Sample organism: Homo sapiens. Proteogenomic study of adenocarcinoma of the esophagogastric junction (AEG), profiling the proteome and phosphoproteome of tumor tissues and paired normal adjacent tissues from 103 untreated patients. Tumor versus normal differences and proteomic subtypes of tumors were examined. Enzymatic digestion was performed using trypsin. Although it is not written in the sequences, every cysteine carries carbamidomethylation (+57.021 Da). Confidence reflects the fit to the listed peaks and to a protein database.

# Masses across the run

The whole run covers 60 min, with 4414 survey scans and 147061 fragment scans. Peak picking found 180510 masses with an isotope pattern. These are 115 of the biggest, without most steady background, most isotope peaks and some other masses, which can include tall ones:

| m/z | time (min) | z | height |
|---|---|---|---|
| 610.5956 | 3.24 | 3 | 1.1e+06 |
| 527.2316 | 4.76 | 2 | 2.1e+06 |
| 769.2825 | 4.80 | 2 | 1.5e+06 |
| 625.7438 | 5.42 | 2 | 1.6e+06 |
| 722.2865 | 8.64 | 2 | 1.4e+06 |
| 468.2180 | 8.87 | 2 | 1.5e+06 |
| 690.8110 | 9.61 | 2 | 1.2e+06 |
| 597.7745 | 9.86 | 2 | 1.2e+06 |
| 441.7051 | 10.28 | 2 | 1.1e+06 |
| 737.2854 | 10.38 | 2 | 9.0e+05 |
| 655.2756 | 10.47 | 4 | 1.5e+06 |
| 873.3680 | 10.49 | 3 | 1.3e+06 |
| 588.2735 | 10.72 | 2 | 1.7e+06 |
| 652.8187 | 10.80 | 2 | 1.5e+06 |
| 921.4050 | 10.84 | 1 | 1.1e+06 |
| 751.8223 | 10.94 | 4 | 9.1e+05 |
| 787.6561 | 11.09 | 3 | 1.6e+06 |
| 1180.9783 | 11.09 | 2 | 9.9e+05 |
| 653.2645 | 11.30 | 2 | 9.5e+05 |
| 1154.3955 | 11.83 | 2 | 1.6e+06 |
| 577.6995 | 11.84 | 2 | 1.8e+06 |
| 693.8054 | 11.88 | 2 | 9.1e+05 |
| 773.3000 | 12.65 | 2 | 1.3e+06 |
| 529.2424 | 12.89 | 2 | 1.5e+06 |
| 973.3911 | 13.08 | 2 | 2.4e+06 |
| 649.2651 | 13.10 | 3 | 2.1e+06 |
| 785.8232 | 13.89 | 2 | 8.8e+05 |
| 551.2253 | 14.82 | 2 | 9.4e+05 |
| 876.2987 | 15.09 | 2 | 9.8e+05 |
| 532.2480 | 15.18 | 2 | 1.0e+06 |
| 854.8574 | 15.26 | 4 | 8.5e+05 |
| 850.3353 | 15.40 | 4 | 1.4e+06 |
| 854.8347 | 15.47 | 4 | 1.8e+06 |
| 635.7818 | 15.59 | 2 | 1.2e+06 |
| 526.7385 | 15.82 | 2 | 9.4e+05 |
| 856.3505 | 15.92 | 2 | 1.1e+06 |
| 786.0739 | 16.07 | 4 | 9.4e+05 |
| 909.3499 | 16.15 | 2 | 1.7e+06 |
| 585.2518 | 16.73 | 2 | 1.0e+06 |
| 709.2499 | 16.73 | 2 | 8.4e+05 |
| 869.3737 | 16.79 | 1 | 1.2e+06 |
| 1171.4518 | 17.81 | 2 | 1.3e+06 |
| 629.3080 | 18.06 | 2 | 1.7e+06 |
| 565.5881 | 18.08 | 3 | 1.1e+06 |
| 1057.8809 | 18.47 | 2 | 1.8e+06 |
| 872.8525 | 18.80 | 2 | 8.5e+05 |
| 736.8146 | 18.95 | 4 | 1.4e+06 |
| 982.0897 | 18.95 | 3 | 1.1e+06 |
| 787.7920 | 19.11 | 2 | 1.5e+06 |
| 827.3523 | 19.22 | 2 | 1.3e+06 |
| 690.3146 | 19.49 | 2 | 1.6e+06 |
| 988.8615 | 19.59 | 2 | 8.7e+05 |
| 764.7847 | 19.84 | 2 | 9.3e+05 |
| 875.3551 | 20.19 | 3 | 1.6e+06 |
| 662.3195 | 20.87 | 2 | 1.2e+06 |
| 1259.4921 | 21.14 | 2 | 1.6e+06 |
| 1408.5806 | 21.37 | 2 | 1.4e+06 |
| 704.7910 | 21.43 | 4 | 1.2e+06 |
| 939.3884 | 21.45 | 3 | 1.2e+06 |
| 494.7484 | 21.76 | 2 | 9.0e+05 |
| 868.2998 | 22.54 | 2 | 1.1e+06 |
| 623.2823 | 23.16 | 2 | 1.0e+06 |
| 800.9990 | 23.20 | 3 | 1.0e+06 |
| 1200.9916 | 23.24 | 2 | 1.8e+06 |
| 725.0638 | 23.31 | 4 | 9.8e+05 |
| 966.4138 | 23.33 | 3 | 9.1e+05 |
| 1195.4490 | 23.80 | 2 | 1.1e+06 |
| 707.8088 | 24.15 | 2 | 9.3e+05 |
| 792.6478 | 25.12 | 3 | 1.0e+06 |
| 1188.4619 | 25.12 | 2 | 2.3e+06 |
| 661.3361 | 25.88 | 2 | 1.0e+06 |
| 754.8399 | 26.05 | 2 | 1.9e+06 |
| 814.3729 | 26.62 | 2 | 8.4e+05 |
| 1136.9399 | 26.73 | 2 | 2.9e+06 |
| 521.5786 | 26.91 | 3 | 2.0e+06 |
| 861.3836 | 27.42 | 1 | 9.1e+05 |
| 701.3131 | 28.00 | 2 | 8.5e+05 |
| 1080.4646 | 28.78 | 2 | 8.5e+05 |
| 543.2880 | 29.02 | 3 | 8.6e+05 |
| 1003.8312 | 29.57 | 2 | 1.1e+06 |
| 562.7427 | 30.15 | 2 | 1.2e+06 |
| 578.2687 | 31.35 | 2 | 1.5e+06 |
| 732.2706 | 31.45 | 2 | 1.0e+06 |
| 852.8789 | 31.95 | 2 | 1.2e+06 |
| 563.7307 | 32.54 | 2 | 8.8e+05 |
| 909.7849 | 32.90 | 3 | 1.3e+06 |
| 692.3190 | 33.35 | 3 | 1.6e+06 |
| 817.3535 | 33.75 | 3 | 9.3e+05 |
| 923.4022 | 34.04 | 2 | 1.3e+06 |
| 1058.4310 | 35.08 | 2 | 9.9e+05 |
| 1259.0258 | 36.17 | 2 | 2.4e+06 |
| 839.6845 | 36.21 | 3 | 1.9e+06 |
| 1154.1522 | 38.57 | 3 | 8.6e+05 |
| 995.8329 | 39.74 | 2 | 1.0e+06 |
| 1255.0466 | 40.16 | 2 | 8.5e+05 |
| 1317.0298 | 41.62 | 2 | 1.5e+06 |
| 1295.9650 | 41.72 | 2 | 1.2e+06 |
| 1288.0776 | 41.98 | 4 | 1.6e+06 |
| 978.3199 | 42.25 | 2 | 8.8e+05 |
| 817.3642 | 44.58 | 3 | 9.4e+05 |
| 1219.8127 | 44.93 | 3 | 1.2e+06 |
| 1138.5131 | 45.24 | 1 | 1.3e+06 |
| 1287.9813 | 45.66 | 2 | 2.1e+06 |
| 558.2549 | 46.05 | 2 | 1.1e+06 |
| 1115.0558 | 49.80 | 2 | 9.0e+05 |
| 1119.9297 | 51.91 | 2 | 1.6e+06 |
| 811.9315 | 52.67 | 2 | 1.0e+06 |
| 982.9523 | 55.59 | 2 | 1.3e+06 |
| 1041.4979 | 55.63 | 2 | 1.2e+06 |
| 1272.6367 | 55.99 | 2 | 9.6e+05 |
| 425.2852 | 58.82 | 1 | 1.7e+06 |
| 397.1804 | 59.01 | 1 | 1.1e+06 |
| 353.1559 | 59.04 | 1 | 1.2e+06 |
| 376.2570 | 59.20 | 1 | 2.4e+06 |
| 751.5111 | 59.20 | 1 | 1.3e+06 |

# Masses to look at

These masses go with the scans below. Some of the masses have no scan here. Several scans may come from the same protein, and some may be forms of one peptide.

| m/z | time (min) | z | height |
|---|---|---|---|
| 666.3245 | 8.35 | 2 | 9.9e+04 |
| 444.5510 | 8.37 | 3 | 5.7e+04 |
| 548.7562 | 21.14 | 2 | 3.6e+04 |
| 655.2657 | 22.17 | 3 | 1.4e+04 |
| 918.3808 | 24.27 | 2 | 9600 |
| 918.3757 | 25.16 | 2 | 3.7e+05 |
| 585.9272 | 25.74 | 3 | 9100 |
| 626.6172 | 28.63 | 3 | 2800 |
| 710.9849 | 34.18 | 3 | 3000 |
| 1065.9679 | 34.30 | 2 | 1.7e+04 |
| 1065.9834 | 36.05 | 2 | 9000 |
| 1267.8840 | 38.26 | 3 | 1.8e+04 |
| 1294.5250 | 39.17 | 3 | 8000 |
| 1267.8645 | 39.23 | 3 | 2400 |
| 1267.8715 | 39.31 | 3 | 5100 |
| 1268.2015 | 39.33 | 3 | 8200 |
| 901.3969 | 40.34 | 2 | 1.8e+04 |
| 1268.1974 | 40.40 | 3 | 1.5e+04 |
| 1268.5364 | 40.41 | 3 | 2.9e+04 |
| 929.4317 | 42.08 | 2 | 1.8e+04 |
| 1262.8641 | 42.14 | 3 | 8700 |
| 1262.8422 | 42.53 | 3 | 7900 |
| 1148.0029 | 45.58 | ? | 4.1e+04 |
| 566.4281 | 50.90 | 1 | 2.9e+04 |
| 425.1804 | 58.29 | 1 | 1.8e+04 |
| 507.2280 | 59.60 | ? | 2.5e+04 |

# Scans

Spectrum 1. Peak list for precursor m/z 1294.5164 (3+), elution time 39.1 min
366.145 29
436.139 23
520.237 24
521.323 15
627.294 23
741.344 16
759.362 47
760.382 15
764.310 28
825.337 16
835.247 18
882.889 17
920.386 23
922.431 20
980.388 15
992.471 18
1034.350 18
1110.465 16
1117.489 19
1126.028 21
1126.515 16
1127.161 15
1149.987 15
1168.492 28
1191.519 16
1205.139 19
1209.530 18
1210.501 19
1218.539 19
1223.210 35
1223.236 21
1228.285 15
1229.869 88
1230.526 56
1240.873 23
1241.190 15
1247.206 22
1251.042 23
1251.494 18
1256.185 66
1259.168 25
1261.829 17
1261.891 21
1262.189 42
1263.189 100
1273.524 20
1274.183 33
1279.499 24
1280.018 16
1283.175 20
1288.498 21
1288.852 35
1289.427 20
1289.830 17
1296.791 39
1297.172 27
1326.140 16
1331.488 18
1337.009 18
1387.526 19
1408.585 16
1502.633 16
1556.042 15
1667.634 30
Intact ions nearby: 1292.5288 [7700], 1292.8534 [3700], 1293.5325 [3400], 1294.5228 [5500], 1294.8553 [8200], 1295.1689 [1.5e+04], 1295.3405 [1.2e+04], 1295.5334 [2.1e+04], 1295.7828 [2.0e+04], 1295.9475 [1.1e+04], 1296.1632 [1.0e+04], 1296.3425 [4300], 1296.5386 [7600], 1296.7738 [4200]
Candidate peptides:
1) M(ox)AETVDTSEMVNGAT(ph)EQRTSSKES(ph)S(ph)PIPSPTSDR (speculative)
2) M(ox)AETVDTSEMVNGATEQRT(ph)SSKES(ph)S(ph)PIPSPTSDR (speculative)
3) M(ox)AETVDTSEMVNGAT(ph)EQRTSS(ph)KESS(ph)PIPSPTSDR (speculative)
4) M(ox)AETVDTSEMVNGATEQRT(ph)SS(ph)KESS(ph)PIPSPTSDR (speculative)
From: Spectrin beta chain, non-erythrocytic 1 (SPTBN1, Q01082), if the peptide is right
Fragment ions (best match): 741.344 = y7-H2O | 759.362 = y7 | 764.310 = b7 | 980.388 = b9 | 1210.501 = b11 | 1230.526 = y22-H3PO4^2 | 1279.499 = y22^2 | 1288.498 = precursor-H2O^3 | 1288.852 = precursor-NH3^3 | 1667.634 = y29^2

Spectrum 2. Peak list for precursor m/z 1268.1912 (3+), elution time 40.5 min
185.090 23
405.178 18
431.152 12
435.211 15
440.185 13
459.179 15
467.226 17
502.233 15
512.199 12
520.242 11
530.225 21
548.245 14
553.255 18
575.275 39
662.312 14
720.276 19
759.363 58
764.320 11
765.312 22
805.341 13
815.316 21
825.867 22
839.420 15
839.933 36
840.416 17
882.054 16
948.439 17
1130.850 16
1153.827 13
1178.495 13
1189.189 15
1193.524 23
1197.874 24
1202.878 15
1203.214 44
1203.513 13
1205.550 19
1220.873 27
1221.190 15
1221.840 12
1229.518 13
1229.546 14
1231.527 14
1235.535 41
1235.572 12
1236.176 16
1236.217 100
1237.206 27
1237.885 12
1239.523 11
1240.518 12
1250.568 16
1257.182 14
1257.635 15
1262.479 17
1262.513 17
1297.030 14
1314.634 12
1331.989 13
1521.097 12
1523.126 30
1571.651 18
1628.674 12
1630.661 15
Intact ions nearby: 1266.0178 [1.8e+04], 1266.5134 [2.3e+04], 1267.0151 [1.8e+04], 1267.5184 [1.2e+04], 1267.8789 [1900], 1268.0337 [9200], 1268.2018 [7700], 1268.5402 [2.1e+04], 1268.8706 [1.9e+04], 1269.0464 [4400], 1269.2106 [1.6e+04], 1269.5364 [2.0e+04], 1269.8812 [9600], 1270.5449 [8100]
Candidate peptides:
1) M(ox)AETVDTSEMVNGATEQRTSSKES(ph)S(ph)PIPSPTSDR at M+1 (speculative)
2) M(ox)AETVDTSEMVNGATEQRTSS(ph)KESS(ph)PIPSPTSDR at M+1 (speculative)
3) M(ox)AETVDTSEMVNGATEQRTS(ph)SKESS(ph)PIPSPTSDR at M+1 (speculative)
From: Spectrin beta chain, non-erythrocytic 1 (SPTBN1, Q01082), if the peptide is right
Fragment ions (best match): 431.152 = b4-H2O | 520.242 = a5 | 530.225 = b5-H2O | 548.245 = b5 | 575.275 = y5 | 662.312 = y6 | 759.363 = y7 | 764.320 = b7 | 815.316 = y14-H2O^2 | 1239.523 = y22^2 | 1630.661 = y14-NH3

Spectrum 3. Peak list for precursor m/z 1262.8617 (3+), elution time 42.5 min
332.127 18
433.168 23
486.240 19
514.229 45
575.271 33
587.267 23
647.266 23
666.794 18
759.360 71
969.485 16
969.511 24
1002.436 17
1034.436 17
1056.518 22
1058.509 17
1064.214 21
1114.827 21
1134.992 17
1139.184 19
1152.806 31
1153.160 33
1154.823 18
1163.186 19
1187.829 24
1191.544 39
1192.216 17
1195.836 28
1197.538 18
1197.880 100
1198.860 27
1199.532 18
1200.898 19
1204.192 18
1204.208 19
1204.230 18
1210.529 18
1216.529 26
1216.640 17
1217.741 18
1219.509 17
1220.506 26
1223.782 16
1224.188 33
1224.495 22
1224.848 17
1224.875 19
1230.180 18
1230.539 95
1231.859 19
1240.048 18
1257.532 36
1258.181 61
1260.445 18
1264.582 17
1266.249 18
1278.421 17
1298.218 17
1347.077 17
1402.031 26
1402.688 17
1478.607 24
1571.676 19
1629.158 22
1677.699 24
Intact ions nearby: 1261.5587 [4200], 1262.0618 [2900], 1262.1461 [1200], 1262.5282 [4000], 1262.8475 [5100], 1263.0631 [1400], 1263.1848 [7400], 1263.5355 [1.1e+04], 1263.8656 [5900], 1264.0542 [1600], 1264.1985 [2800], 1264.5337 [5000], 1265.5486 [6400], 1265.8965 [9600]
Candidate peptides:
1) MAETVDTS(ph)EMVNGATEQRTSSKES(ph)SPIPSPTSDR at M+1 (speculative)
2) MAETVDT(ph)SEMVNGATEQRTSSKES(ph)SPIPSPTSDR at M+1 (speculative)
3) MAETVDTS(ph)EMVNGATEQRTSS(ph)KESSPIPSPTSDR at M+1 (speculative)
From: Spectrin beta chain, non-erythrocytic 1 (SPTBN1, Q01082), if the peptide is right
Fragment ions (best match): 332.127 = b3 | 433.168 = b4 | 514.229 = b5-H2O | 575.271 = y5 | 647.266 = b6 | 759.360 = y7 | 969.511 = y9 | 1056.518 = y10 | 1199.532 = y22^2

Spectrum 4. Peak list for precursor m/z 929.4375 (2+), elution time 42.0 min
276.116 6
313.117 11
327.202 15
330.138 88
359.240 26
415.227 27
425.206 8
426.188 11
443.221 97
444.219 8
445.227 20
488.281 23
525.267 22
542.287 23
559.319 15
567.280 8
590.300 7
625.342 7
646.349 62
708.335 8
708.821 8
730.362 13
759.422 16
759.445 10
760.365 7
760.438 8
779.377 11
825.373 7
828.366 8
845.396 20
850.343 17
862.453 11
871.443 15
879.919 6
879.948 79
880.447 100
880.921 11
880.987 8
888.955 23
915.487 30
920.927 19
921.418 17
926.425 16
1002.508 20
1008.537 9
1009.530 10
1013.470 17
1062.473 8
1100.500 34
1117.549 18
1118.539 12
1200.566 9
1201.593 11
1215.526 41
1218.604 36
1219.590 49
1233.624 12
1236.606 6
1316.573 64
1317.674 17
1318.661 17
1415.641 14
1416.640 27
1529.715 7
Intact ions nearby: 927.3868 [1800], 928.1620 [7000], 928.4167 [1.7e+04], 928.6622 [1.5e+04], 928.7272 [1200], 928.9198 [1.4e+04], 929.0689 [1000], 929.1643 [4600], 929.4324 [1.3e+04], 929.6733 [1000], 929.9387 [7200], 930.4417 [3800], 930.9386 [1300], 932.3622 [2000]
Candidate peptides:
1) SQNIVTDSSS(ph)LSAEAIR (good)
2) SQNIVTDSS(ph)SLSAEAIR (speculative)
From: Spectrin beta chain, non-erythrocytic 1 (SPTBN1, Q01082)
Fragment ions (best match): 313.117 = b3-NH3 | 327.202 = int(NIV) | 330.138 = b3 | 359.240 = y3 | 415.227 = a4 | 425.206 = b4-H2O | 443.221 = b4 | 488.281 = y4 | 525.267 = b5-NH3 | 542.287 = b5 | 559.319 = y5 | 625.342 = b6-H2O | 646.349 = y6 | 708.335 = y13^2 | 759.445 = y7 | 828.366 = b8-NH3 | 845.396 = b8 | 880.447 = precursor-H3PO4^2 | 915.487 = y9-H3PO4 | 920.927 = precursor-NH3^2 | 926.425 = y8 | 1002.508 = y10-H3PO4 | 1013.470 = y9 | 1100.500 = y10 | 1117.549 = y11-H3PO4 | 1201.593 = b12-H3PO4 | 1215.526 = y11 | 1218.604 = y12-H3PO4 | 1316.573 = y12 | 1317.674 = y13-H3PO4 | 1415.641 = y13

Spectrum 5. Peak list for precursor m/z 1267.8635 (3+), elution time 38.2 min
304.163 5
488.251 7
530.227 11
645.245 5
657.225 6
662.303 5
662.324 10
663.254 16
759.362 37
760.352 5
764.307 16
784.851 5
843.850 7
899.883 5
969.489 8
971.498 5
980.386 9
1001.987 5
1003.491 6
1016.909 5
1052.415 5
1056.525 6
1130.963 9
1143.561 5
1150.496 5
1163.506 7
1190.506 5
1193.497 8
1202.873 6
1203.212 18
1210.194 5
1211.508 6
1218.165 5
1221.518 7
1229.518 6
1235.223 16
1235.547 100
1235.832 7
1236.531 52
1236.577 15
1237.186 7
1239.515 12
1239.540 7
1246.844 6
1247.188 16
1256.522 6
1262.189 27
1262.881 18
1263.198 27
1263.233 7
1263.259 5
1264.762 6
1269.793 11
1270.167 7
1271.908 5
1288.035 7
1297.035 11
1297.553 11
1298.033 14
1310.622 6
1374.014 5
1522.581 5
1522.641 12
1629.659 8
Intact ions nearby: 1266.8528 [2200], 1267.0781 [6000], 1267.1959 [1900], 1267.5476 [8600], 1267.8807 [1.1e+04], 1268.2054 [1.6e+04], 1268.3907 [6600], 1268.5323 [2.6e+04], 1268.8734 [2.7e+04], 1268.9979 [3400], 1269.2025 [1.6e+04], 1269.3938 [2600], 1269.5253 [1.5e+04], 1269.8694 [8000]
Candidate peptides:
1) M(ox)AETVDTSEMVNGATEQRTS(ph)S(ph)KESSPIPSPTSDR (speculative)
2) M(ox)AETVDTSEMVNGATEQRT(ph)SS(ph)KESSPIPSPTSDR (speculative)
3) M(ox)AETVDTSEMVNGAT(ph)EQRTSS(ph)KESSPIPSPTSDR (speculative)
4) M(ox)AETVDTSEMVNGATEQRT(ph)S(ph)SKESSPIPSPTSDR (speculative)
From: Spectrin beta chain, non-erythrocytic 1 (SPTBN1, Q01082), if the peptide is right
Fragment ions (best match): 530.227 = b5-H2O | 645.245 = b6-H2O | 662.303 = y6 | 663.254 = b6 | 759.362 = y7 | 764.307 = b7 | 969.489 = y9 | 980.386 = b9 | 1056.525 = y10 | 1143.561 = y11 | 1235.223 = precursor-H3PO4^3 | 1239.540 = y22^2 | 1262.189 = precursor-NH3^3 | 1288.035 = y23-NH3^2

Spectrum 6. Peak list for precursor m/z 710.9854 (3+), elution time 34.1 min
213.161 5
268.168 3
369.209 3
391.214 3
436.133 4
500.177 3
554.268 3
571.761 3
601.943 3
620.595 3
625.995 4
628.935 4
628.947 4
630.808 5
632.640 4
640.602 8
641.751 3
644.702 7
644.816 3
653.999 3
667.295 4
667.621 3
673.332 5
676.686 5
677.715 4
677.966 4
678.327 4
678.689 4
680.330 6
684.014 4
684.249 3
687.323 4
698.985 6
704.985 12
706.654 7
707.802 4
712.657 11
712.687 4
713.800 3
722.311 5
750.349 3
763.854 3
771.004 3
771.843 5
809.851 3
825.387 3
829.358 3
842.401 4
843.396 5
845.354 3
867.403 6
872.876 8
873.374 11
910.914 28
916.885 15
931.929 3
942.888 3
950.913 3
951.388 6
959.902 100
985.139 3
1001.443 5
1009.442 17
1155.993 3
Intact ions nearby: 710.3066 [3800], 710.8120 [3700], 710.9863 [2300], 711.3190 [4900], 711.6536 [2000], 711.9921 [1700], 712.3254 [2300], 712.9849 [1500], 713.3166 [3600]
Candidate peptides:
1) IVSSSDVGHDEYS(ph)TQSLVK (tentative)
2) IVSSSDVGHDEYSTQS(ph)LVK (tentative)
3) IVSSSDVGHDEYST(ph)QSLVK (speculative)
From: Spectrin beta chain, non-erythrocytic 1 (SPTBN1, Q01082)
Fragment ions (best match): 213.161 = b2 | 369.209 = b4-H2O | 644.816 = y11-H3PO4^2 | 678.327 = precursor-H3PO4^3 | 704.985 = precursor-H2O^3 | 713.800 = y12-NH3^2 | 722.311 = y12^2 | 771.843 = y13^2 | 829.358 = y14^2 | 842.401 = y7 | 843.396 = y7 M+1 | 867.403 = y16-H3PO4^2 | 872.876 = y15^2 | 873.374 = y15^2 M+1 | 910.914 = y17-H3PO4^2 | 951.388 = y17-NH3^2 | 959.902 = y17^2 | 1009.442 = y18^2

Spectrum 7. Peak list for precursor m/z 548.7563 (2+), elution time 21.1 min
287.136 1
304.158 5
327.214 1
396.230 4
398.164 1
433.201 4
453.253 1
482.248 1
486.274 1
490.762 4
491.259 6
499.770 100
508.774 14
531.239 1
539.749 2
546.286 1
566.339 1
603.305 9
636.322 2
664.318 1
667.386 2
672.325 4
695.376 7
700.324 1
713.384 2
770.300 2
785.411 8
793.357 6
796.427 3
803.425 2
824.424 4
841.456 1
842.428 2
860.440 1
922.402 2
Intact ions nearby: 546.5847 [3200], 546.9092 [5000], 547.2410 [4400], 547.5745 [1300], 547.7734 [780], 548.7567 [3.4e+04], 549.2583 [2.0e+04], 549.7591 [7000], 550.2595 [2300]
Candidate peptides:
1) GRLS(ph)GIEER (firm)
From: Spectrin beta chain, non-erythrocytic 1 (SPTBN1, Q01082)
Fragment ions: 287.136 = y2-NH3 | 304.158 = y2 | 327.214 = b3 | 396.230 = b4-H3PO4 | 433.201 = y3 | 453.253 = b5-H3PO4 | 499.770 = precursor-H3PO4^2 | 539.749 = precursor-H2O^2 | 546.286 = y4 | 566.339 = b6-H3PO4 | 603.305 = y5 | 636.322 = a6 | 664.318 = b6 | 672.325 = y6-H3PO4 | 695.376 = b7-H3PO4 | 770.300 = y6 | 785.411 = y7-H3PO4 | 793.357 = b7 | 824.424 = b8-H3PO4 | 922.402 = b8

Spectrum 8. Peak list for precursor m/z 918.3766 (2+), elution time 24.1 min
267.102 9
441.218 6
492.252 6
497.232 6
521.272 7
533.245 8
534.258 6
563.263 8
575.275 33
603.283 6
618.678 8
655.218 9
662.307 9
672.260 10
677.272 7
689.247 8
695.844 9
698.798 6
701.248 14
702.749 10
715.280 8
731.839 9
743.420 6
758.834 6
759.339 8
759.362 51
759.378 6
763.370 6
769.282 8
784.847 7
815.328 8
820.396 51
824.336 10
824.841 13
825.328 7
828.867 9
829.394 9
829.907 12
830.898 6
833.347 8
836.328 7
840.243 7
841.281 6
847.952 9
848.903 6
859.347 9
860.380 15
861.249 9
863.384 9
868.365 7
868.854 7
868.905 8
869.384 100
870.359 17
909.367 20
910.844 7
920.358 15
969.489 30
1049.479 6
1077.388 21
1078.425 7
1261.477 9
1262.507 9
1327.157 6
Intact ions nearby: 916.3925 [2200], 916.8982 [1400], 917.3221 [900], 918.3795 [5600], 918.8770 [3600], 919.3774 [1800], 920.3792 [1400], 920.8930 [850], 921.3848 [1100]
Candidate peptides:
1) TSSKES(ph)S(ph)PIPSPTSDR (good)
From: Spectrin beta chain, non-erythrocytic 1 (SPTBN1, Q01082)
Fragment ions: 575.275 = y5 | 662.307 = y6 | 731.839 = y13-H3PO4^2 | 759.362 = y7 | 769.282 = b7-H3PO4 | 815.328 = y14-H2O^2 | 824.336 = y14^2 | 824.841 = y14^2 M+1 | 859.347 = y15-NH3^2 | 869.384 = precursor-H3PO4^2 | 909.367 = precursor-H2O^2 | 969.489 = y9 | 1077.388 = b9 | 1261.477 = b11

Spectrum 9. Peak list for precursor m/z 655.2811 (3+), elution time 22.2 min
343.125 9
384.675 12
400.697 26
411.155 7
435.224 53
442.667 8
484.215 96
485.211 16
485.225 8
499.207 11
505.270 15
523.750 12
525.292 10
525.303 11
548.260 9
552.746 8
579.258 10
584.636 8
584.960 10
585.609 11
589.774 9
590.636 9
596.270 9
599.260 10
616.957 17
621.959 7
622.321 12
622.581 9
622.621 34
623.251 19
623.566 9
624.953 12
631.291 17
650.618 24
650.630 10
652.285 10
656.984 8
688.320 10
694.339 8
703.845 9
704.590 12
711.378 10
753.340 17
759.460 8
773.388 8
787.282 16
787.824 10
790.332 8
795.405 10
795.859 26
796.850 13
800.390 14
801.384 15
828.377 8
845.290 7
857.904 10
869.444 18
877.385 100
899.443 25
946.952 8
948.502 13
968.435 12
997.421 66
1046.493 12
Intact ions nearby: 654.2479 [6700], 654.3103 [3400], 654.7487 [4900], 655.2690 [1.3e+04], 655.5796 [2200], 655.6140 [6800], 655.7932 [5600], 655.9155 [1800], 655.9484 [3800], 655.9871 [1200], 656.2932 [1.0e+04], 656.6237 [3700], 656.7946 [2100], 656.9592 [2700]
Candidate peptides:
1) TSSKESS(ph)PIPS(ph)PTSDRK (speculative)
2) T(ph)SSKESSPIPS(ph)PTSDRK (speculative)
3) TS(ph)SKESSPIPS(ph)PTSDRK (speculative)
4) TSS(ph)KESSPIPS(ph)PTSDRK (speculative)
From: Spectrin beta chain, non-erythrocytic 1 (SPTBN1, Q01082), if the peptide is right
Fragment ions (best match): 435.224 = y8-H3PO4^2 | 442.667 = b8^2 | 484.215 = y8^2 | 499.207 = b9^2 | 505.270 = y4 | 622.621 = precursor-H3PO4^3 | 787.282 = b7 | 869.444 = y8-H3PO4 | 899.443 = b9-H3PO4 | 997.421 = b9

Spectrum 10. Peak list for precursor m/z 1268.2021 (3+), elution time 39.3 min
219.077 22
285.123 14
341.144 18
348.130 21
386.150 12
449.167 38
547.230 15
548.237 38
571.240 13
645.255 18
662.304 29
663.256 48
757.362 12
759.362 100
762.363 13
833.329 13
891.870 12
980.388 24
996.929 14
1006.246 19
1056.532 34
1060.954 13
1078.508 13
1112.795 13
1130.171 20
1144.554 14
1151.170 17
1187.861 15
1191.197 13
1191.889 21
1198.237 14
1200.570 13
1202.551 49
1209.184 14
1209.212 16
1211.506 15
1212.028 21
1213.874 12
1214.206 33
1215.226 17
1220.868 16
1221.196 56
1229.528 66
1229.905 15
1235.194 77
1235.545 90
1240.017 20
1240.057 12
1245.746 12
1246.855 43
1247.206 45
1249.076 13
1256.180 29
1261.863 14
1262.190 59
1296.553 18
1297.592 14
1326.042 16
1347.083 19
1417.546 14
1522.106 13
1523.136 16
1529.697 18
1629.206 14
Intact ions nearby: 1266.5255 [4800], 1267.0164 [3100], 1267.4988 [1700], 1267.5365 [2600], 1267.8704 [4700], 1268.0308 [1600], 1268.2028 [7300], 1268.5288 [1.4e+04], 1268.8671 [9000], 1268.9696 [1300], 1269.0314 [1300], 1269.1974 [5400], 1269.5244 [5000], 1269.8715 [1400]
Candidate peptides:
1) M(ox)AETVDTSEMVNGATEQRTSS(ph)KES(ph)SPIPSPTSDR at M+1 (speculative)
2) M(ox)AETVDTSEMVNGATEQRTS(ph)SKES(ph)SPIPSPTSDR at M+1 (speculative)
3) M(ox)AETVDTSEMVNGATEQRTSSKES(ph)S(ph)PIPSPTSDR at M+1 (speculative)
4) M(ox)AETVDTSEMVNGATEQRT(ph)SSKES(ph)SPIPSPTSDR at M+1 (speculative)
From: Spectrin beta chain, non-erythrocytic 1 (SPTBN1, Q01082), if the peptide is right
Fragment ions (best match): 219.077 = b2 | 449.167 = b4 | 548.237 = b5 | 645.255 = b6-H2O | 662.304 = y6 | 663.256 = b6 | 759.362 = y7 | 833.329 = b8-H2O | 980.388 = b9 | 1056.532 = y10 | 1235.194 = precursor-H3PO4^3 | 1261.863 = precursor-H2O^3 | 1262.190 = precursor-NH3^3 | 1296.553 = y23^2 | 1522.106 = b27^2

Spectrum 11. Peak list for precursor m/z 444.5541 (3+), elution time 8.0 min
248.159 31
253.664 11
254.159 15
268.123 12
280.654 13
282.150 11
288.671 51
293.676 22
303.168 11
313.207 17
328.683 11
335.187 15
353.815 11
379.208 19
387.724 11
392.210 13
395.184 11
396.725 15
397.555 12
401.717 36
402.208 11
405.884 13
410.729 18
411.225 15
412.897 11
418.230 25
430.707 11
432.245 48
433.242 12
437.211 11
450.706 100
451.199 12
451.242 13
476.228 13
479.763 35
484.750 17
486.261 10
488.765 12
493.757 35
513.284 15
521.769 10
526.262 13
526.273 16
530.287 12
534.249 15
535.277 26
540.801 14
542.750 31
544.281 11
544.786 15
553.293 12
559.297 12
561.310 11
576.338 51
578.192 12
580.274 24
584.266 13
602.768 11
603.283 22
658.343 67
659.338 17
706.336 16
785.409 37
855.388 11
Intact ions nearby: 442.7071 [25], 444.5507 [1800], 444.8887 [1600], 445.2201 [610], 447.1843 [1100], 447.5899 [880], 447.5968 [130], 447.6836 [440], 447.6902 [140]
Candidate peptides:
1) RRPPS(ph)PEPSTK (firm)
From: Spectrin beta chain, non-erythrocytic 1 (SPTBN1, Q01082)
Fragment ions: 248.159 = y2 | 254.159 = b4^2 | 288.671 = b5-H3PO4^2 | 313.207 = b2 | 335.187 = y3 | 401.717 = b7-H3PO4^2 | 432.245 = y4 | 450.706 = b7^2 | 493.757 = b9-H3PO4^2 | 542.750 = b9^2 | 544.281 = b10-H3PO4^2 | 576.338 = b5-H3PO4 | 584.266 = b10-H2O^2 | 658.343 = y6

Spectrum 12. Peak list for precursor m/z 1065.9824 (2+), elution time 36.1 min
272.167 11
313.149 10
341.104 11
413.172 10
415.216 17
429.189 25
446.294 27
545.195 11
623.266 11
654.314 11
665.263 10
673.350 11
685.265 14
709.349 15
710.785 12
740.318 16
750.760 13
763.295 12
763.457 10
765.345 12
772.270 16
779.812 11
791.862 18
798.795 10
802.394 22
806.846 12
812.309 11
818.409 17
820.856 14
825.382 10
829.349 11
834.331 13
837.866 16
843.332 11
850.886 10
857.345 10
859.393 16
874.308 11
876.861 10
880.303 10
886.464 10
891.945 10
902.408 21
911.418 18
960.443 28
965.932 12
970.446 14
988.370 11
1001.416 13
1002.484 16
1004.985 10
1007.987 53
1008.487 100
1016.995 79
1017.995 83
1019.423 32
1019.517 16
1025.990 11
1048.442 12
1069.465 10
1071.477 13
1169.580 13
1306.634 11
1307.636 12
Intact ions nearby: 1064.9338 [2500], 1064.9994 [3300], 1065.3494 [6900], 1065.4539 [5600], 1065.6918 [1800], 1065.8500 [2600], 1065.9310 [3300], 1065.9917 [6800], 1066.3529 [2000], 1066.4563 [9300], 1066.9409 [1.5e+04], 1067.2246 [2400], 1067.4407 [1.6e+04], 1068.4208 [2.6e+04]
Candidate peptides:
1) IVSSS(ph)DVGHDEYSTQSLVK (speculative)
2) IVS(ph)SSDVGHDEYSTQSLVK (speculative)
3) IVSS(ph)SDVGHDEYSTQSLVK (speculative)
From: Spectrin beta chain, non-erythrocytic 1 (SPTBN1, Q01082)
Fragment ions (best match): 446.294 = y4 | 685.265 = b12^2 | 834.331 = b15-H2O^2 | 837.866 = b16-H3PO4^2 | 843.332 = b15^2 | 960.443 = y18-H3PO4^2 | 1016.995 = precursor-H3PO4^2

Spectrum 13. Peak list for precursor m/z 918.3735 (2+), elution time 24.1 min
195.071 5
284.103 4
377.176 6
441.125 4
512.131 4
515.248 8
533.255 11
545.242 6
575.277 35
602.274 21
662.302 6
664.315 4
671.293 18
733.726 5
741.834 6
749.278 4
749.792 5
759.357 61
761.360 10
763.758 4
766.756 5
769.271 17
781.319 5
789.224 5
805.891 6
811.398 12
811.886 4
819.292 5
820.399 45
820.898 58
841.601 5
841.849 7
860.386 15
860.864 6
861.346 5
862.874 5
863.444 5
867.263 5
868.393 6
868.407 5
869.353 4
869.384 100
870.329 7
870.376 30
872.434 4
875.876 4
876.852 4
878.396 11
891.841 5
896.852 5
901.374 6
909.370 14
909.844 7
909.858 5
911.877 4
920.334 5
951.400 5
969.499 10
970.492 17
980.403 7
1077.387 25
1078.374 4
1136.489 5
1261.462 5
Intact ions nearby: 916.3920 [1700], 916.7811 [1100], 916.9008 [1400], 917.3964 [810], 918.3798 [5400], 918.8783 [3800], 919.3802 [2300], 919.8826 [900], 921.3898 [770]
The same precursor as scan 8 and at about the same time. The peaks in common include scan 8's b9, b11, y5, y6, y7 and y9.
Candidate peptides:
1) TSSKES(ph)S(ph)PIPSPTSDR (good)
From: Spectrin beta chain, non-erythrocytic 1 (SPTBN1, Q01082)
Fragment ions: 377.176 = y3 | 515.248 = b5-H2O | 533.255 = b5 | 575.277 = y5 | 602.274 = b6-H3PO4 | 662.302 = y6 | 759.357 = y7 | 769.271 = b7-H3PO4 | 867.263 = b7 | 869.384 = precursor-H3PO4^2 | 872.434 = y8 | 909.370 = precursor-H2O^2 | 909.858 = precursor-NH3^2 | 969.499 = y9 | 1077.387 = b9 | 1136.489 = y10 | 1261.462 = b11

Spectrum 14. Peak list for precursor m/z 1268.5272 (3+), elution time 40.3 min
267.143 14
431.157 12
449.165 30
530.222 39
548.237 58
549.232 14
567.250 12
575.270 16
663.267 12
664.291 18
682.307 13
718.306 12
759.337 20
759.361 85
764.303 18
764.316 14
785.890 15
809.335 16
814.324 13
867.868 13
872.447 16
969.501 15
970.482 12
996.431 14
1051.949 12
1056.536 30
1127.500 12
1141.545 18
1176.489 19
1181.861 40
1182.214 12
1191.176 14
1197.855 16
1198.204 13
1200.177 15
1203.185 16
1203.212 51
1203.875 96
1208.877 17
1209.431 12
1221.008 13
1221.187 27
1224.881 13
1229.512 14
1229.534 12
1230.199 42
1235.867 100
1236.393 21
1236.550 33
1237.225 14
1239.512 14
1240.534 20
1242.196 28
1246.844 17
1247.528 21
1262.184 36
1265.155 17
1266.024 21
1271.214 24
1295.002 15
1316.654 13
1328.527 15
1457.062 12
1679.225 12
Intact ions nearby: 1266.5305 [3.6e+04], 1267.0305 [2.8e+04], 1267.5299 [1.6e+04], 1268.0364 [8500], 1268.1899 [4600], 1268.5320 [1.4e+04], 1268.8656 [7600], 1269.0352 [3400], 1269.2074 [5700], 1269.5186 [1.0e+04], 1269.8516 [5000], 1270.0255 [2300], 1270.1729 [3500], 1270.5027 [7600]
Candidate peptides:
1) M(ox)AETVDTSEMVNGATEQRTSS(ph)KES(ph)SPIPSPTSDR at M+2 (speculative)
2) M(ox)AETVDTS(ph)EMVNGATEQRTSSKES(ph)SPIPSPTSDR at M+2 (speculative)
3) M(ox)AETVDTSEMVN(deam)GATEQRTS(ph)S(ph)KESSPIPSPTSDR at M+1 (speculative)
4) M(ox)AETVDTSEMVNGATEQRTS(ph)SKES(ph)SPIPSPTSDR at M+2 (speculative)
From: Spectrin beta chain, non-erythrocytic 1 (SPTBN1, Q01082), if the peptide is right
Fragment ions (best match): 431.157 = b4-H2O | 449.165 = b4 | 530.222 = b5-H2O | 548.237 = b5 | 575.270 = y5 | 663.267 = b6 | 759.361 = y7 | 764.316 = b7 | 867.868 = y15^2 | 872.447 = y8 | 969.501 = y9 | 996.431 = y17^2 | 1051.949 = y18-NH3^2 | 1056.536 = y10 | 1239.512 = y22^2 | 1262.184 = precursor-NH3^3 | 1457.062 = b26-NH3^2

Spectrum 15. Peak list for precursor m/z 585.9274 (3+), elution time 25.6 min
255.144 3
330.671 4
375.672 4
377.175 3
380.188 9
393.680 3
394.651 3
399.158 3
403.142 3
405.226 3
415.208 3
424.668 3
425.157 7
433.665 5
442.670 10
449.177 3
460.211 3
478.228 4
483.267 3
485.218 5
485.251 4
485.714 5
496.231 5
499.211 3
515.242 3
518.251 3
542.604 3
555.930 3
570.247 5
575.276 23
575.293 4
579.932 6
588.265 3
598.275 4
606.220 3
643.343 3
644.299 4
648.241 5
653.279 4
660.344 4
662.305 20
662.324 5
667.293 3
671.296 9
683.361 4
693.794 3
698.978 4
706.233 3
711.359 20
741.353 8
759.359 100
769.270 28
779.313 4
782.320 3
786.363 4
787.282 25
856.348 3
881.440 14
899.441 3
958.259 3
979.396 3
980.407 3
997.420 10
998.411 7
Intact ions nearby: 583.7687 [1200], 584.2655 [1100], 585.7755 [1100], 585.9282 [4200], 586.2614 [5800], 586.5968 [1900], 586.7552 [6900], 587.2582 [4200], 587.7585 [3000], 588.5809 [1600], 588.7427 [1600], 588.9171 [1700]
Candidate peptides:
1) TS(ph)SKESSPIPSPTSDR (speculative)
2) TSS(ph)KESSPIPSPTSDR (speculative)
3) TSSKESS(ph)PIPSPTSDR (speculative)
4) TSSKES(ph)SPIPSPTSDR (speculative)
From: Spectrin beta chain, non-erythrocytic 1 (SPTBN1, Q01082)
Fragment ions (best match): 377.175 = y3 | 380.188 = y7^2 | 393.680 = b8-H3PO4^2 | 433.665 = b8-H2O^2 | 442.670 = b8^2 | 460.211 = y4-H2O | 478.228 = y4 | 485.251 = y9^2 | 499.211 = b9^2 | 515.242 = b5-H3PO4 | 575.276 = y5 | 644.299 = y6-H2O | 662.305 = y6 | 741.353 = y7-H2O | 759.359 = y7 | 769.270 = b7-H2O | 782.320 = b15-H2O^2 | 786.363 = b8-H3PO4 | 787.282 = b7 | 899.441 = b9-H3PO4 | 979.396 = b9-H2O | 980.407 = b9-H2O M+1 | 997.420 = b9

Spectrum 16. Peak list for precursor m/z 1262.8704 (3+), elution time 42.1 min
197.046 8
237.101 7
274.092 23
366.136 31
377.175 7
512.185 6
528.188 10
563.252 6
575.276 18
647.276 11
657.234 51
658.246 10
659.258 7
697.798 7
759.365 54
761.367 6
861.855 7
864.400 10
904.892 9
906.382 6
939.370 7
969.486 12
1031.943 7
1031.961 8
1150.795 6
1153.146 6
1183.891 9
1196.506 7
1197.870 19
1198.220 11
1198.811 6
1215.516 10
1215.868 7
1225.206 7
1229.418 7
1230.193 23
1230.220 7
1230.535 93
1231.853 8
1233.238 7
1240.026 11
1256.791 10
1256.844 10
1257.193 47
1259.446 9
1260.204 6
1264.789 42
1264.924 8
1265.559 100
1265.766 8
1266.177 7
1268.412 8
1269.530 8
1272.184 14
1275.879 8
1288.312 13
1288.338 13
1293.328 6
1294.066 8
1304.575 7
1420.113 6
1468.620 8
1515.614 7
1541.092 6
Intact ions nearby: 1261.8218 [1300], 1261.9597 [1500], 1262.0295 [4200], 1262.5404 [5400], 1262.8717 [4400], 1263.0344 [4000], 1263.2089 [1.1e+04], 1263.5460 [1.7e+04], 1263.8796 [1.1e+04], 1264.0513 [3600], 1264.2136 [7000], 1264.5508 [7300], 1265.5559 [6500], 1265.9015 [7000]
Candidate peptides: unassigned

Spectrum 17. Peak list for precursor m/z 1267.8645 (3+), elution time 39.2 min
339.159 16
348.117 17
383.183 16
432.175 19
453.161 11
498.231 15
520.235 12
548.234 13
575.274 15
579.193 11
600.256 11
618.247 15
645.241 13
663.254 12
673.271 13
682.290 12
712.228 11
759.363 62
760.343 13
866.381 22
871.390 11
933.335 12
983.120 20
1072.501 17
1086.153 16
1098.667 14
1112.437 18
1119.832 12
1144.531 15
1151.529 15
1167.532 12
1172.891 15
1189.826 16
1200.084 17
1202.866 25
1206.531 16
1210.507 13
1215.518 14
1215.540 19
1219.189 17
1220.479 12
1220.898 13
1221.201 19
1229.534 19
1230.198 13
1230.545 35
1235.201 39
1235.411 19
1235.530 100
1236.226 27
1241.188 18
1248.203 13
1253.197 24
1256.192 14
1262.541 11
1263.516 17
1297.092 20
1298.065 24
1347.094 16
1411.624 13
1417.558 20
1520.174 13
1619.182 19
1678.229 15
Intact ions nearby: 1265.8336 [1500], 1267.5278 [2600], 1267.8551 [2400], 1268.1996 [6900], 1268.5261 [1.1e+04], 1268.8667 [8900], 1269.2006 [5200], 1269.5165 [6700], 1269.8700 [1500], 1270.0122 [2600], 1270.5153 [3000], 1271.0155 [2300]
Candidate peptides:
1) M(ox)AETVDTSEMVNGATEQRTSSKES(ph)S(ph)PIPSPTSDR (speculative)
2) M(ox)AETVDTSEMVNGATEQRTSS(ph)KESS(ph)PIPSPTSDR (speculative)
3) M(ox)AETVDTSEMVNGATEQRTS(ph)SKESS(ph)PIPSPTSDR (speculative)
From: Spectrin beta chain, non-erythrocytic 1 (SPTBN1, Q01082), if the peptide is right
Fragment ions (best match): 348.117 = b3 | 548.234 = b5 | 575.274 = y5 | 645.241 = b6-H2O | 663.254 = b6 | 759.363 = y7 | 1210.507 = b11 | 1230.545 = y22-H2O^2 | 1235.201 = precursor-H3PO4^3 | 1235.530 = precursor-H3PO4^3 M+1 | 1297.092 = y24-H3PO4^2 | 1411.624 = y25^2 | 1619.182 = y29-NH3^2

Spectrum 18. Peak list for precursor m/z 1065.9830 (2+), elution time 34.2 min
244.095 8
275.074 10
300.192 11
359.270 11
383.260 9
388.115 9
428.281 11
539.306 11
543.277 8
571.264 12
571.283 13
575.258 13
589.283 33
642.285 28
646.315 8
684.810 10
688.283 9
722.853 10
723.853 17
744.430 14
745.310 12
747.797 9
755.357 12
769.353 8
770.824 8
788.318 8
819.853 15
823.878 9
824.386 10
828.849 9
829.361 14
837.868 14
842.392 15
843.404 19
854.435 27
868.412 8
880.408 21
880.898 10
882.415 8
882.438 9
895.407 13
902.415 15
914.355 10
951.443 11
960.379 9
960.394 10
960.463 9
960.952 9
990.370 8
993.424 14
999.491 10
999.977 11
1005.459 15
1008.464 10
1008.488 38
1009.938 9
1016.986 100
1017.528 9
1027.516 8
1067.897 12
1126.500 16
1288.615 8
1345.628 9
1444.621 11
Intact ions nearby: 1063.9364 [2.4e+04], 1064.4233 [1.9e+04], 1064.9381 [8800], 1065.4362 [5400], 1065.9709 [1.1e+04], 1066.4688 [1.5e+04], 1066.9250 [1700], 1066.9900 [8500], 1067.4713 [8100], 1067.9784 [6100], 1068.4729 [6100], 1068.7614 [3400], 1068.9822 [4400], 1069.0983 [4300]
Candidate peptides:
1) IVSSSDVGHDEYSTQS(ph)LVK (good)
From: Spectrin beta chain, non-erythrocytic 1 (SPTBN1, Q01082)
Fragment ions: 300.192 = b3 | 359.270 = y3 | 428.281 = y4-H3PO4 | 571.264 = b6-H2O | 589.283 = b6 | 722.853 = y13-H3PO4^2 | 744.430 = y7-H3PO4 | 755.357 = y6 | 823.878 = y15-H3PO4^2 | 824.386 = y7-H2O | 829.361 = y14^2 | 837.868 = b16-H3PO4^2 | 842.392 = y7 | 854.435 = a9 | 882.438 = b9 | 960.463 = y18-H3PO4^2 | 1005.459 = y8 | 1016.986 = precursor-H3PO4^2 | 1126.500 = b11 | 1288.615 = y11-H3PO4 | 1345.628 = y12-H3PO4

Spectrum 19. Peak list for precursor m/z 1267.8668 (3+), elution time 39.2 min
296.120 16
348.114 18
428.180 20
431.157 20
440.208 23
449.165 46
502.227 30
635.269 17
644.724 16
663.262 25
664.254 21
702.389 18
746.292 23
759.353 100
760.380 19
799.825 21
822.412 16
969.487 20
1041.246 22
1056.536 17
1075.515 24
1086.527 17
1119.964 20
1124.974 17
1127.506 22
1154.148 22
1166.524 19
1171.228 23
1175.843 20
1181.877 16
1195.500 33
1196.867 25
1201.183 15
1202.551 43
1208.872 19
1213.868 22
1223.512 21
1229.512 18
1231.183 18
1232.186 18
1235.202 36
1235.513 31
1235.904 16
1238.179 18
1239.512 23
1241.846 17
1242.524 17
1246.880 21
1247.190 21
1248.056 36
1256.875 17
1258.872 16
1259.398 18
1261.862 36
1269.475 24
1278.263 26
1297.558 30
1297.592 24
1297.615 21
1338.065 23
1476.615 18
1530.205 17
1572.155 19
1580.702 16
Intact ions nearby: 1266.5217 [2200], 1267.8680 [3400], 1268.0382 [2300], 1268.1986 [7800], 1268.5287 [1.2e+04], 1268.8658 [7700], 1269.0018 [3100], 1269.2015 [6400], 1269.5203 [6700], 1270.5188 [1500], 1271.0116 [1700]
Candidate peptides:
1) M(ox)AETVDTSEMVNGATEQRTSS(ph)KES(ph)SPIPSPTSDR (speculative)
2) M(ox)AETVDTSEMVNGATEQRTS(ph)SKES(ph)SPIPSPTSDR (speculative)
3) M(ox)AETVDTSEMVNGATEQRTSS(ph)KESS(ph)PIPSPTSDR (speculative)
4) M(ox)AETVDTSEMVNGATEQRTS(ph)SKESS(ph)PIPSPTSDR (speculative)
From: Spectrin beta chain, non-erythrocytic 1 (SPTBN1, Q01082), if the peptide is right
Fragment ions (best match): 348.114 = b3 | 431.157 = b4-H2O | 449.165 = b4 | 663.262 = b6 | 746.292 = b7-H2O | 759.353 = y7 | 969.487 = y9 | 1056.536 = y10 | 1124.974 = y19^2 | 1223.512 = y11 | 1235.202 = precursor-H3PO4^3 | 1239.512 = y22^2 | 1261.862 = precursor-H2O^3

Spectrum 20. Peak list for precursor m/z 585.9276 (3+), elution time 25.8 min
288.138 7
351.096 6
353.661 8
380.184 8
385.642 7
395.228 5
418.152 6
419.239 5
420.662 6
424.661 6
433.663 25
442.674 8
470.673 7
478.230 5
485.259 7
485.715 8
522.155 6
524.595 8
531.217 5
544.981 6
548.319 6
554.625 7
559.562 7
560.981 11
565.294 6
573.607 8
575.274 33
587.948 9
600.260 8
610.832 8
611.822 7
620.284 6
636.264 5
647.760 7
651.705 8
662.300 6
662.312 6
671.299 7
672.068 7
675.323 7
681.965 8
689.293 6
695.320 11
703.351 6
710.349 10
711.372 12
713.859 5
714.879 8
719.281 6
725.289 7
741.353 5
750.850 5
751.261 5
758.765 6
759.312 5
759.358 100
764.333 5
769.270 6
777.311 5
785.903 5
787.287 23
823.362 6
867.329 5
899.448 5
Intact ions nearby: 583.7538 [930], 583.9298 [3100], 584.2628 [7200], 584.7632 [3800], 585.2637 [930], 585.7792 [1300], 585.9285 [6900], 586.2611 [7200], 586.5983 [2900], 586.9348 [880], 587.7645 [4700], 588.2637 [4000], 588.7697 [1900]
Against scan 13, the neutral mass is about 79.97 Da lighter. Shared peaks include that scan's y5, y6 and y7. Shifted by that mass: scan 13's b7 to 787.287.
Candidate peptides:
1) TSSKESS(ph)PIPSPTSDR (tentative)
2) TSS(ph)KESSPIPSPTSDR (speculative)
3) TS(ph)SKESSPIPSPTSDR (speculative)
4) TSSKES(ph)SPIPSPTSDR (speculative)
From: Spectrin beta chain, non-erythrocytic 1 (SPTBN1, Q01082)
Fragment ions (best match): 288.138 = y5^2 | 380.184 = y7^2 | 395.228 = int(PIPS) | 433.663 = b8-H2O^2 | 442.674 = b8^2 | 478.230 = y4 | 485.259 = y9^2 | 575.274 = y5 | 620.284 = b6 | 662.312 = y6 | 741.353 = y7-H2O | 759.358 = y7 | 769.270 = b7-H2O | 787.287 = b7 | 867.329 = b8-NH3 | 899.448 = b9-H3PO4

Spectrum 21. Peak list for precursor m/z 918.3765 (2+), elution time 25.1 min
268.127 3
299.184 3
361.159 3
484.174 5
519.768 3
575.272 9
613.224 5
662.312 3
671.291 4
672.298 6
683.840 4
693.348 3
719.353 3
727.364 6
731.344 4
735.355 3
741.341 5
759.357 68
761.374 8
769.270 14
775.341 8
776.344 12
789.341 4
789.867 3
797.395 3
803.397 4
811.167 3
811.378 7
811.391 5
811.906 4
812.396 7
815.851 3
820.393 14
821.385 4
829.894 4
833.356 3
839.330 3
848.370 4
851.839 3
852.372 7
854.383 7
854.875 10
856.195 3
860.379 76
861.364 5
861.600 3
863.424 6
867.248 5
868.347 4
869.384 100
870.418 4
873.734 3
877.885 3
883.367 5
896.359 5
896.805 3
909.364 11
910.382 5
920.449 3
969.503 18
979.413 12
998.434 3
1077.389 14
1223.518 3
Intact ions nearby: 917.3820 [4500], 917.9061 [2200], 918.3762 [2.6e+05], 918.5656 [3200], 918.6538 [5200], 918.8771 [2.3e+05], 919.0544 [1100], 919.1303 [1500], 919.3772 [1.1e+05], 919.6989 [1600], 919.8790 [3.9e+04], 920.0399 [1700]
The same precursor as scan 8. A modification may sit on another residue here, which would move the fragments between the two sites. The peaks in common include that scan's b9, y5, y6, y7 and y9.
Candidate peptides:
1) TSS(ph)KESS(ph)PIPSPTSDR (tentative)
2) TS(ph)SKESS(ph)PIPSPTSDR (speculative)
3) T(ph)SSKESS(ph)PIPSPTSDR (speculative)
4) TSS(ph)KES(ph)SPIPSPTSDR (speculative)
From: Spectrin beta chain, non-erythrocytic 1 (SPTBN1, Q01082)
Fragment ions (best match): 484.174 = b4 | 519.768 = y10-H3PO4^2 | 575.272 = y5 | 613.224 = b5 | 662.312 = y6 | 741.341 = y7-H2O | 759.357 = y7 | 769.270 = b7-H3PO4 | 775.341 = y14-H3PO4^2 | 867.248 = b7 | 869.384 = precursor-H3PO4^2 | 909.364 = precursor-H2O^2 | 969.503 = y9 | 979.413 = b9-H3PO4 | 1077.389 = b9 | 1223.518 = y11

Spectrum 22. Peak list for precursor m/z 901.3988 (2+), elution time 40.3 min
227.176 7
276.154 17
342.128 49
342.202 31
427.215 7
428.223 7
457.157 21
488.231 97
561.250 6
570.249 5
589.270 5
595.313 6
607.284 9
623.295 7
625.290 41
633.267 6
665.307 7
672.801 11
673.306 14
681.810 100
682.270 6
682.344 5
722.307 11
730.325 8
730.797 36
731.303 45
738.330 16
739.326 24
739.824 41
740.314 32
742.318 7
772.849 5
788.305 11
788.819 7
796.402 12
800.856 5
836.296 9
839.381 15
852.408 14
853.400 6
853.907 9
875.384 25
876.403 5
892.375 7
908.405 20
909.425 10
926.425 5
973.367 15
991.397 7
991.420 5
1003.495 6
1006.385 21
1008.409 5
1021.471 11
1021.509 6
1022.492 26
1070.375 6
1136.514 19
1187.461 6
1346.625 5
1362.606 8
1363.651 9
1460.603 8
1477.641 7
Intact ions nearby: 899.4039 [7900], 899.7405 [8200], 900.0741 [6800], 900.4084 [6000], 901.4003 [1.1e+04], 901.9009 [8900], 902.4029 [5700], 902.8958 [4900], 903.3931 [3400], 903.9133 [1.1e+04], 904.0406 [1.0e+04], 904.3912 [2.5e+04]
Candidate peptides:
1) LLDPEDIS(ph)VDHPDEK (firm)
From: Spectrin beta chain, non-erythrocytic 1 (SPTBN1, Q01082)
Fragment ions: 227.176 = b2 | 276.154 = y2 | 342.128 = int(DPE) | 342.202 = b3 | 457.157 = int(DPED) | 488.231 = y4 | 607.284 = y5-H2O | 625.290 = y5 | 665.307 = b6-H2O | 681.810 = y12-H3PO4^2 | 682.270 = y11^2 | 722.307 = y6-H2O | 730.797 = y12^2 | 731.303 = y12^2 M+1 | 739.326 = y13-H3PO4^2 | 739.824 = y13-H3PO4^2 M+1 | 740.314 = y6 | 788.305 = y13^2 | 796.402 = b7 | 839.381 = y7 | 852.408 = precursor-H3PO4^2 | 892.375 = precursor-H2O^2 | 908.405 = y8-H3PO4 | 1006.385 = y8 | 1021.471 = y9-H3PO4 | 1136.514 = y10-H3PO4 | 1362.606 = y12-H3PO4 | 1460.603 = y12 | 1477.641 = y13-H3PO4

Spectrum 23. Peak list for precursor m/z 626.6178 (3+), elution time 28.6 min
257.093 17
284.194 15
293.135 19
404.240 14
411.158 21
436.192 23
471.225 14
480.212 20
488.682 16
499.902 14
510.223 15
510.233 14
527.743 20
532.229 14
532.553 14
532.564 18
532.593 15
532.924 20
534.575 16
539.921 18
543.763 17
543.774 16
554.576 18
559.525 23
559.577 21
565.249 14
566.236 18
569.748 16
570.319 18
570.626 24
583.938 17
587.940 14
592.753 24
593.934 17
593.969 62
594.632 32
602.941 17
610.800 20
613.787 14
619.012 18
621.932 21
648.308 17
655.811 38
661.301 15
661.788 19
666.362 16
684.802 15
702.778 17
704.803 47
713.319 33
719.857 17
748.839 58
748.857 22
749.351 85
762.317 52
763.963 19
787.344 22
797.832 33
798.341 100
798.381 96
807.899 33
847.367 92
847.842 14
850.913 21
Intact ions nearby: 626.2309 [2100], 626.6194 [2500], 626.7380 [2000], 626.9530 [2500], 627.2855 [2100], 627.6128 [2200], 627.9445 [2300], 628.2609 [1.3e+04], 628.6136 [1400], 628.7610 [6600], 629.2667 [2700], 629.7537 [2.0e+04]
Candidate peptides:
1) ALVADSHPESERIS(ph)MR (tentative)
2) ALVADSHPES(ph)ERISMR (tentative)
From: Spectrin beta chain, non-erythrocytic 1 (SPTBN1, Q01082)
Fragment ions (best match): 284.194 = b3 | 411.158 = int(ADSH) | 436.192 = y6^2 | 543.774 = y9-H3PO4^2 | 565.249 = y14^3 | 592.753 = y9^2 | 593.969 = precursor-H3PO4^3 | 602.941 = y15^3 | 655.811 = y11-H3PO4^2 | 704.803 = y11^2 | 713.319 = y12-H3PO4^2 | 748.857 = y13-H3PO4^2 | 762.317 = y12^2 | 797.832 = y13^2 | 798.381 = y14-H3PO4^2 | 847.367 = y14^2

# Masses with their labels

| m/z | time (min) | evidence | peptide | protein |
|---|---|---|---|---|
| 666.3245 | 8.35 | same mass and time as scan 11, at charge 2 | RRPPS(ph)PEPSTK | SPTBN1 |
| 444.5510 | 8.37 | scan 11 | RRPPS(ph)PEPSTK | SPTBN1 |
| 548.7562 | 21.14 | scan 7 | GRLS(ph)GIEER | SPTBN1 |
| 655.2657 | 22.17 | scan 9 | TSSKESS(ph)PIPS(ph)PTSDRK (only a guess) | SPTBN1, if the peptide is right |
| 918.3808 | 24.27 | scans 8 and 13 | TSSKES(ph)S(ph)PIPSPTSDR | SPTBN1 |
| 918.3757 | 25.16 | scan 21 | TSS(ph)KESS(ph)PIPSPTSDR (site uncertain) | SPTBN1 |
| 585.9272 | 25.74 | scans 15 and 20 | TSSKESS(ph)PIPSPTSDR (site uncertain) | SPTBN1 |
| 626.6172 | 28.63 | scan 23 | ALVADSHPESERIS(ph)MR (site uncertain) | SPTBN1 |
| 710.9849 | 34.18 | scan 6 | IVSSSDVGHDEYS(ph)TQSLVK (site uncertain) | SPTBN1 |
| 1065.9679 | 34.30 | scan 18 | IVSSSDVGHDEYSTQS(ph)LVK | SPTBN1 |
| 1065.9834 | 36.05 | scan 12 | IVSSS(ph)DVGHDEYSTQSLVK (site uncertain) | SPTBN1 |
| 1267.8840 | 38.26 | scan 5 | M(ox)AETVDTSEMVNGATEQRTS(ph)S(ph)KESSPIPSPTSDR (only a guess) | SPTBN1, if the peptide is right |
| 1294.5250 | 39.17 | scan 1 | M(ox)AETVDTSEMVNGAT(ph)EQRTSSKES(ph)S(ph)PIPSPTSDR (only a guess) | SPTBN1, if the peptide is right |
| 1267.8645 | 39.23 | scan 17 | M(ox)AETVDTSEMVNGATEQRTSSKES(ph)S(ph)PIPSPTSDR (only a guess) | SPTBN1, if the peptide is right |
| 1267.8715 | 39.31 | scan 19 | M(ox)AETVDTSEMVNGATEQRTSS(ph)KES(ph)SPIPSPTSDR (only a guess) | SPTBN1, if the peptide is right |
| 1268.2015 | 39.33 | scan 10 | M(ox)AETVDTSEMVNGATEQRTSS(ph)KES(ph)SPIPSPTSDR at M+1 (only a guess) | SPTBN1, if the peptide is right |
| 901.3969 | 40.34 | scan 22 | LLDPEDIS(ph)VDHPDEK | SPTBN1 |
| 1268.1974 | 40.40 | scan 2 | M(ox)AETVDTSEMVNGATEQRTSSKES(ph)S(ph)PIPSPTSDR at M+1 (only a guess) | SPTBN1, if the peptide is right |
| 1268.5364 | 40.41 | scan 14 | M(ox)AETVDTSEMVNGATEQRTSS(ph)KES(ph)SPIPSPTSDR at M+2 (only a guess) | SPTBN1, if the peptide is right |
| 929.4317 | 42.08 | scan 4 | SQNIVTDSSS(ph)LSAEAIR (site uncertain) | SPTBN1 |
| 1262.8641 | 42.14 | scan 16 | unlabelled | - |
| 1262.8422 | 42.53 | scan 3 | MAETVDTS(ph)EMVNGATEQRTSSKES(ph)SPIPSPTSDR at M+1 (only a guess) | SPTBN1, if the peptide is right |
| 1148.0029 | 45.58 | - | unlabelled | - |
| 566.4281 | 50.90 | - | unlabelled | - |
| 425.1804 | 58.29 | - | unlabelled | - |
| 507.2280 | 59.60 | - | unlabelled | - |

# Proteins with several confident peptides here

- Scans 4, 6, 7, 8, 11, 12, 13, 15, 18, 20, 21, 22 and 23: 7 peptides of Spectrin beta chain, non-erythrocytic 1 (SPTBN1, Q01082). These scans cover residues 250-264, 766-784, 822-830, 1548-1564, 1657-1672, 2098-2108 and 2159-2174 of its 2364 residues. Scans 1, 2, 3, 5, 9, 10, 14, 17 and 19 may belong here too.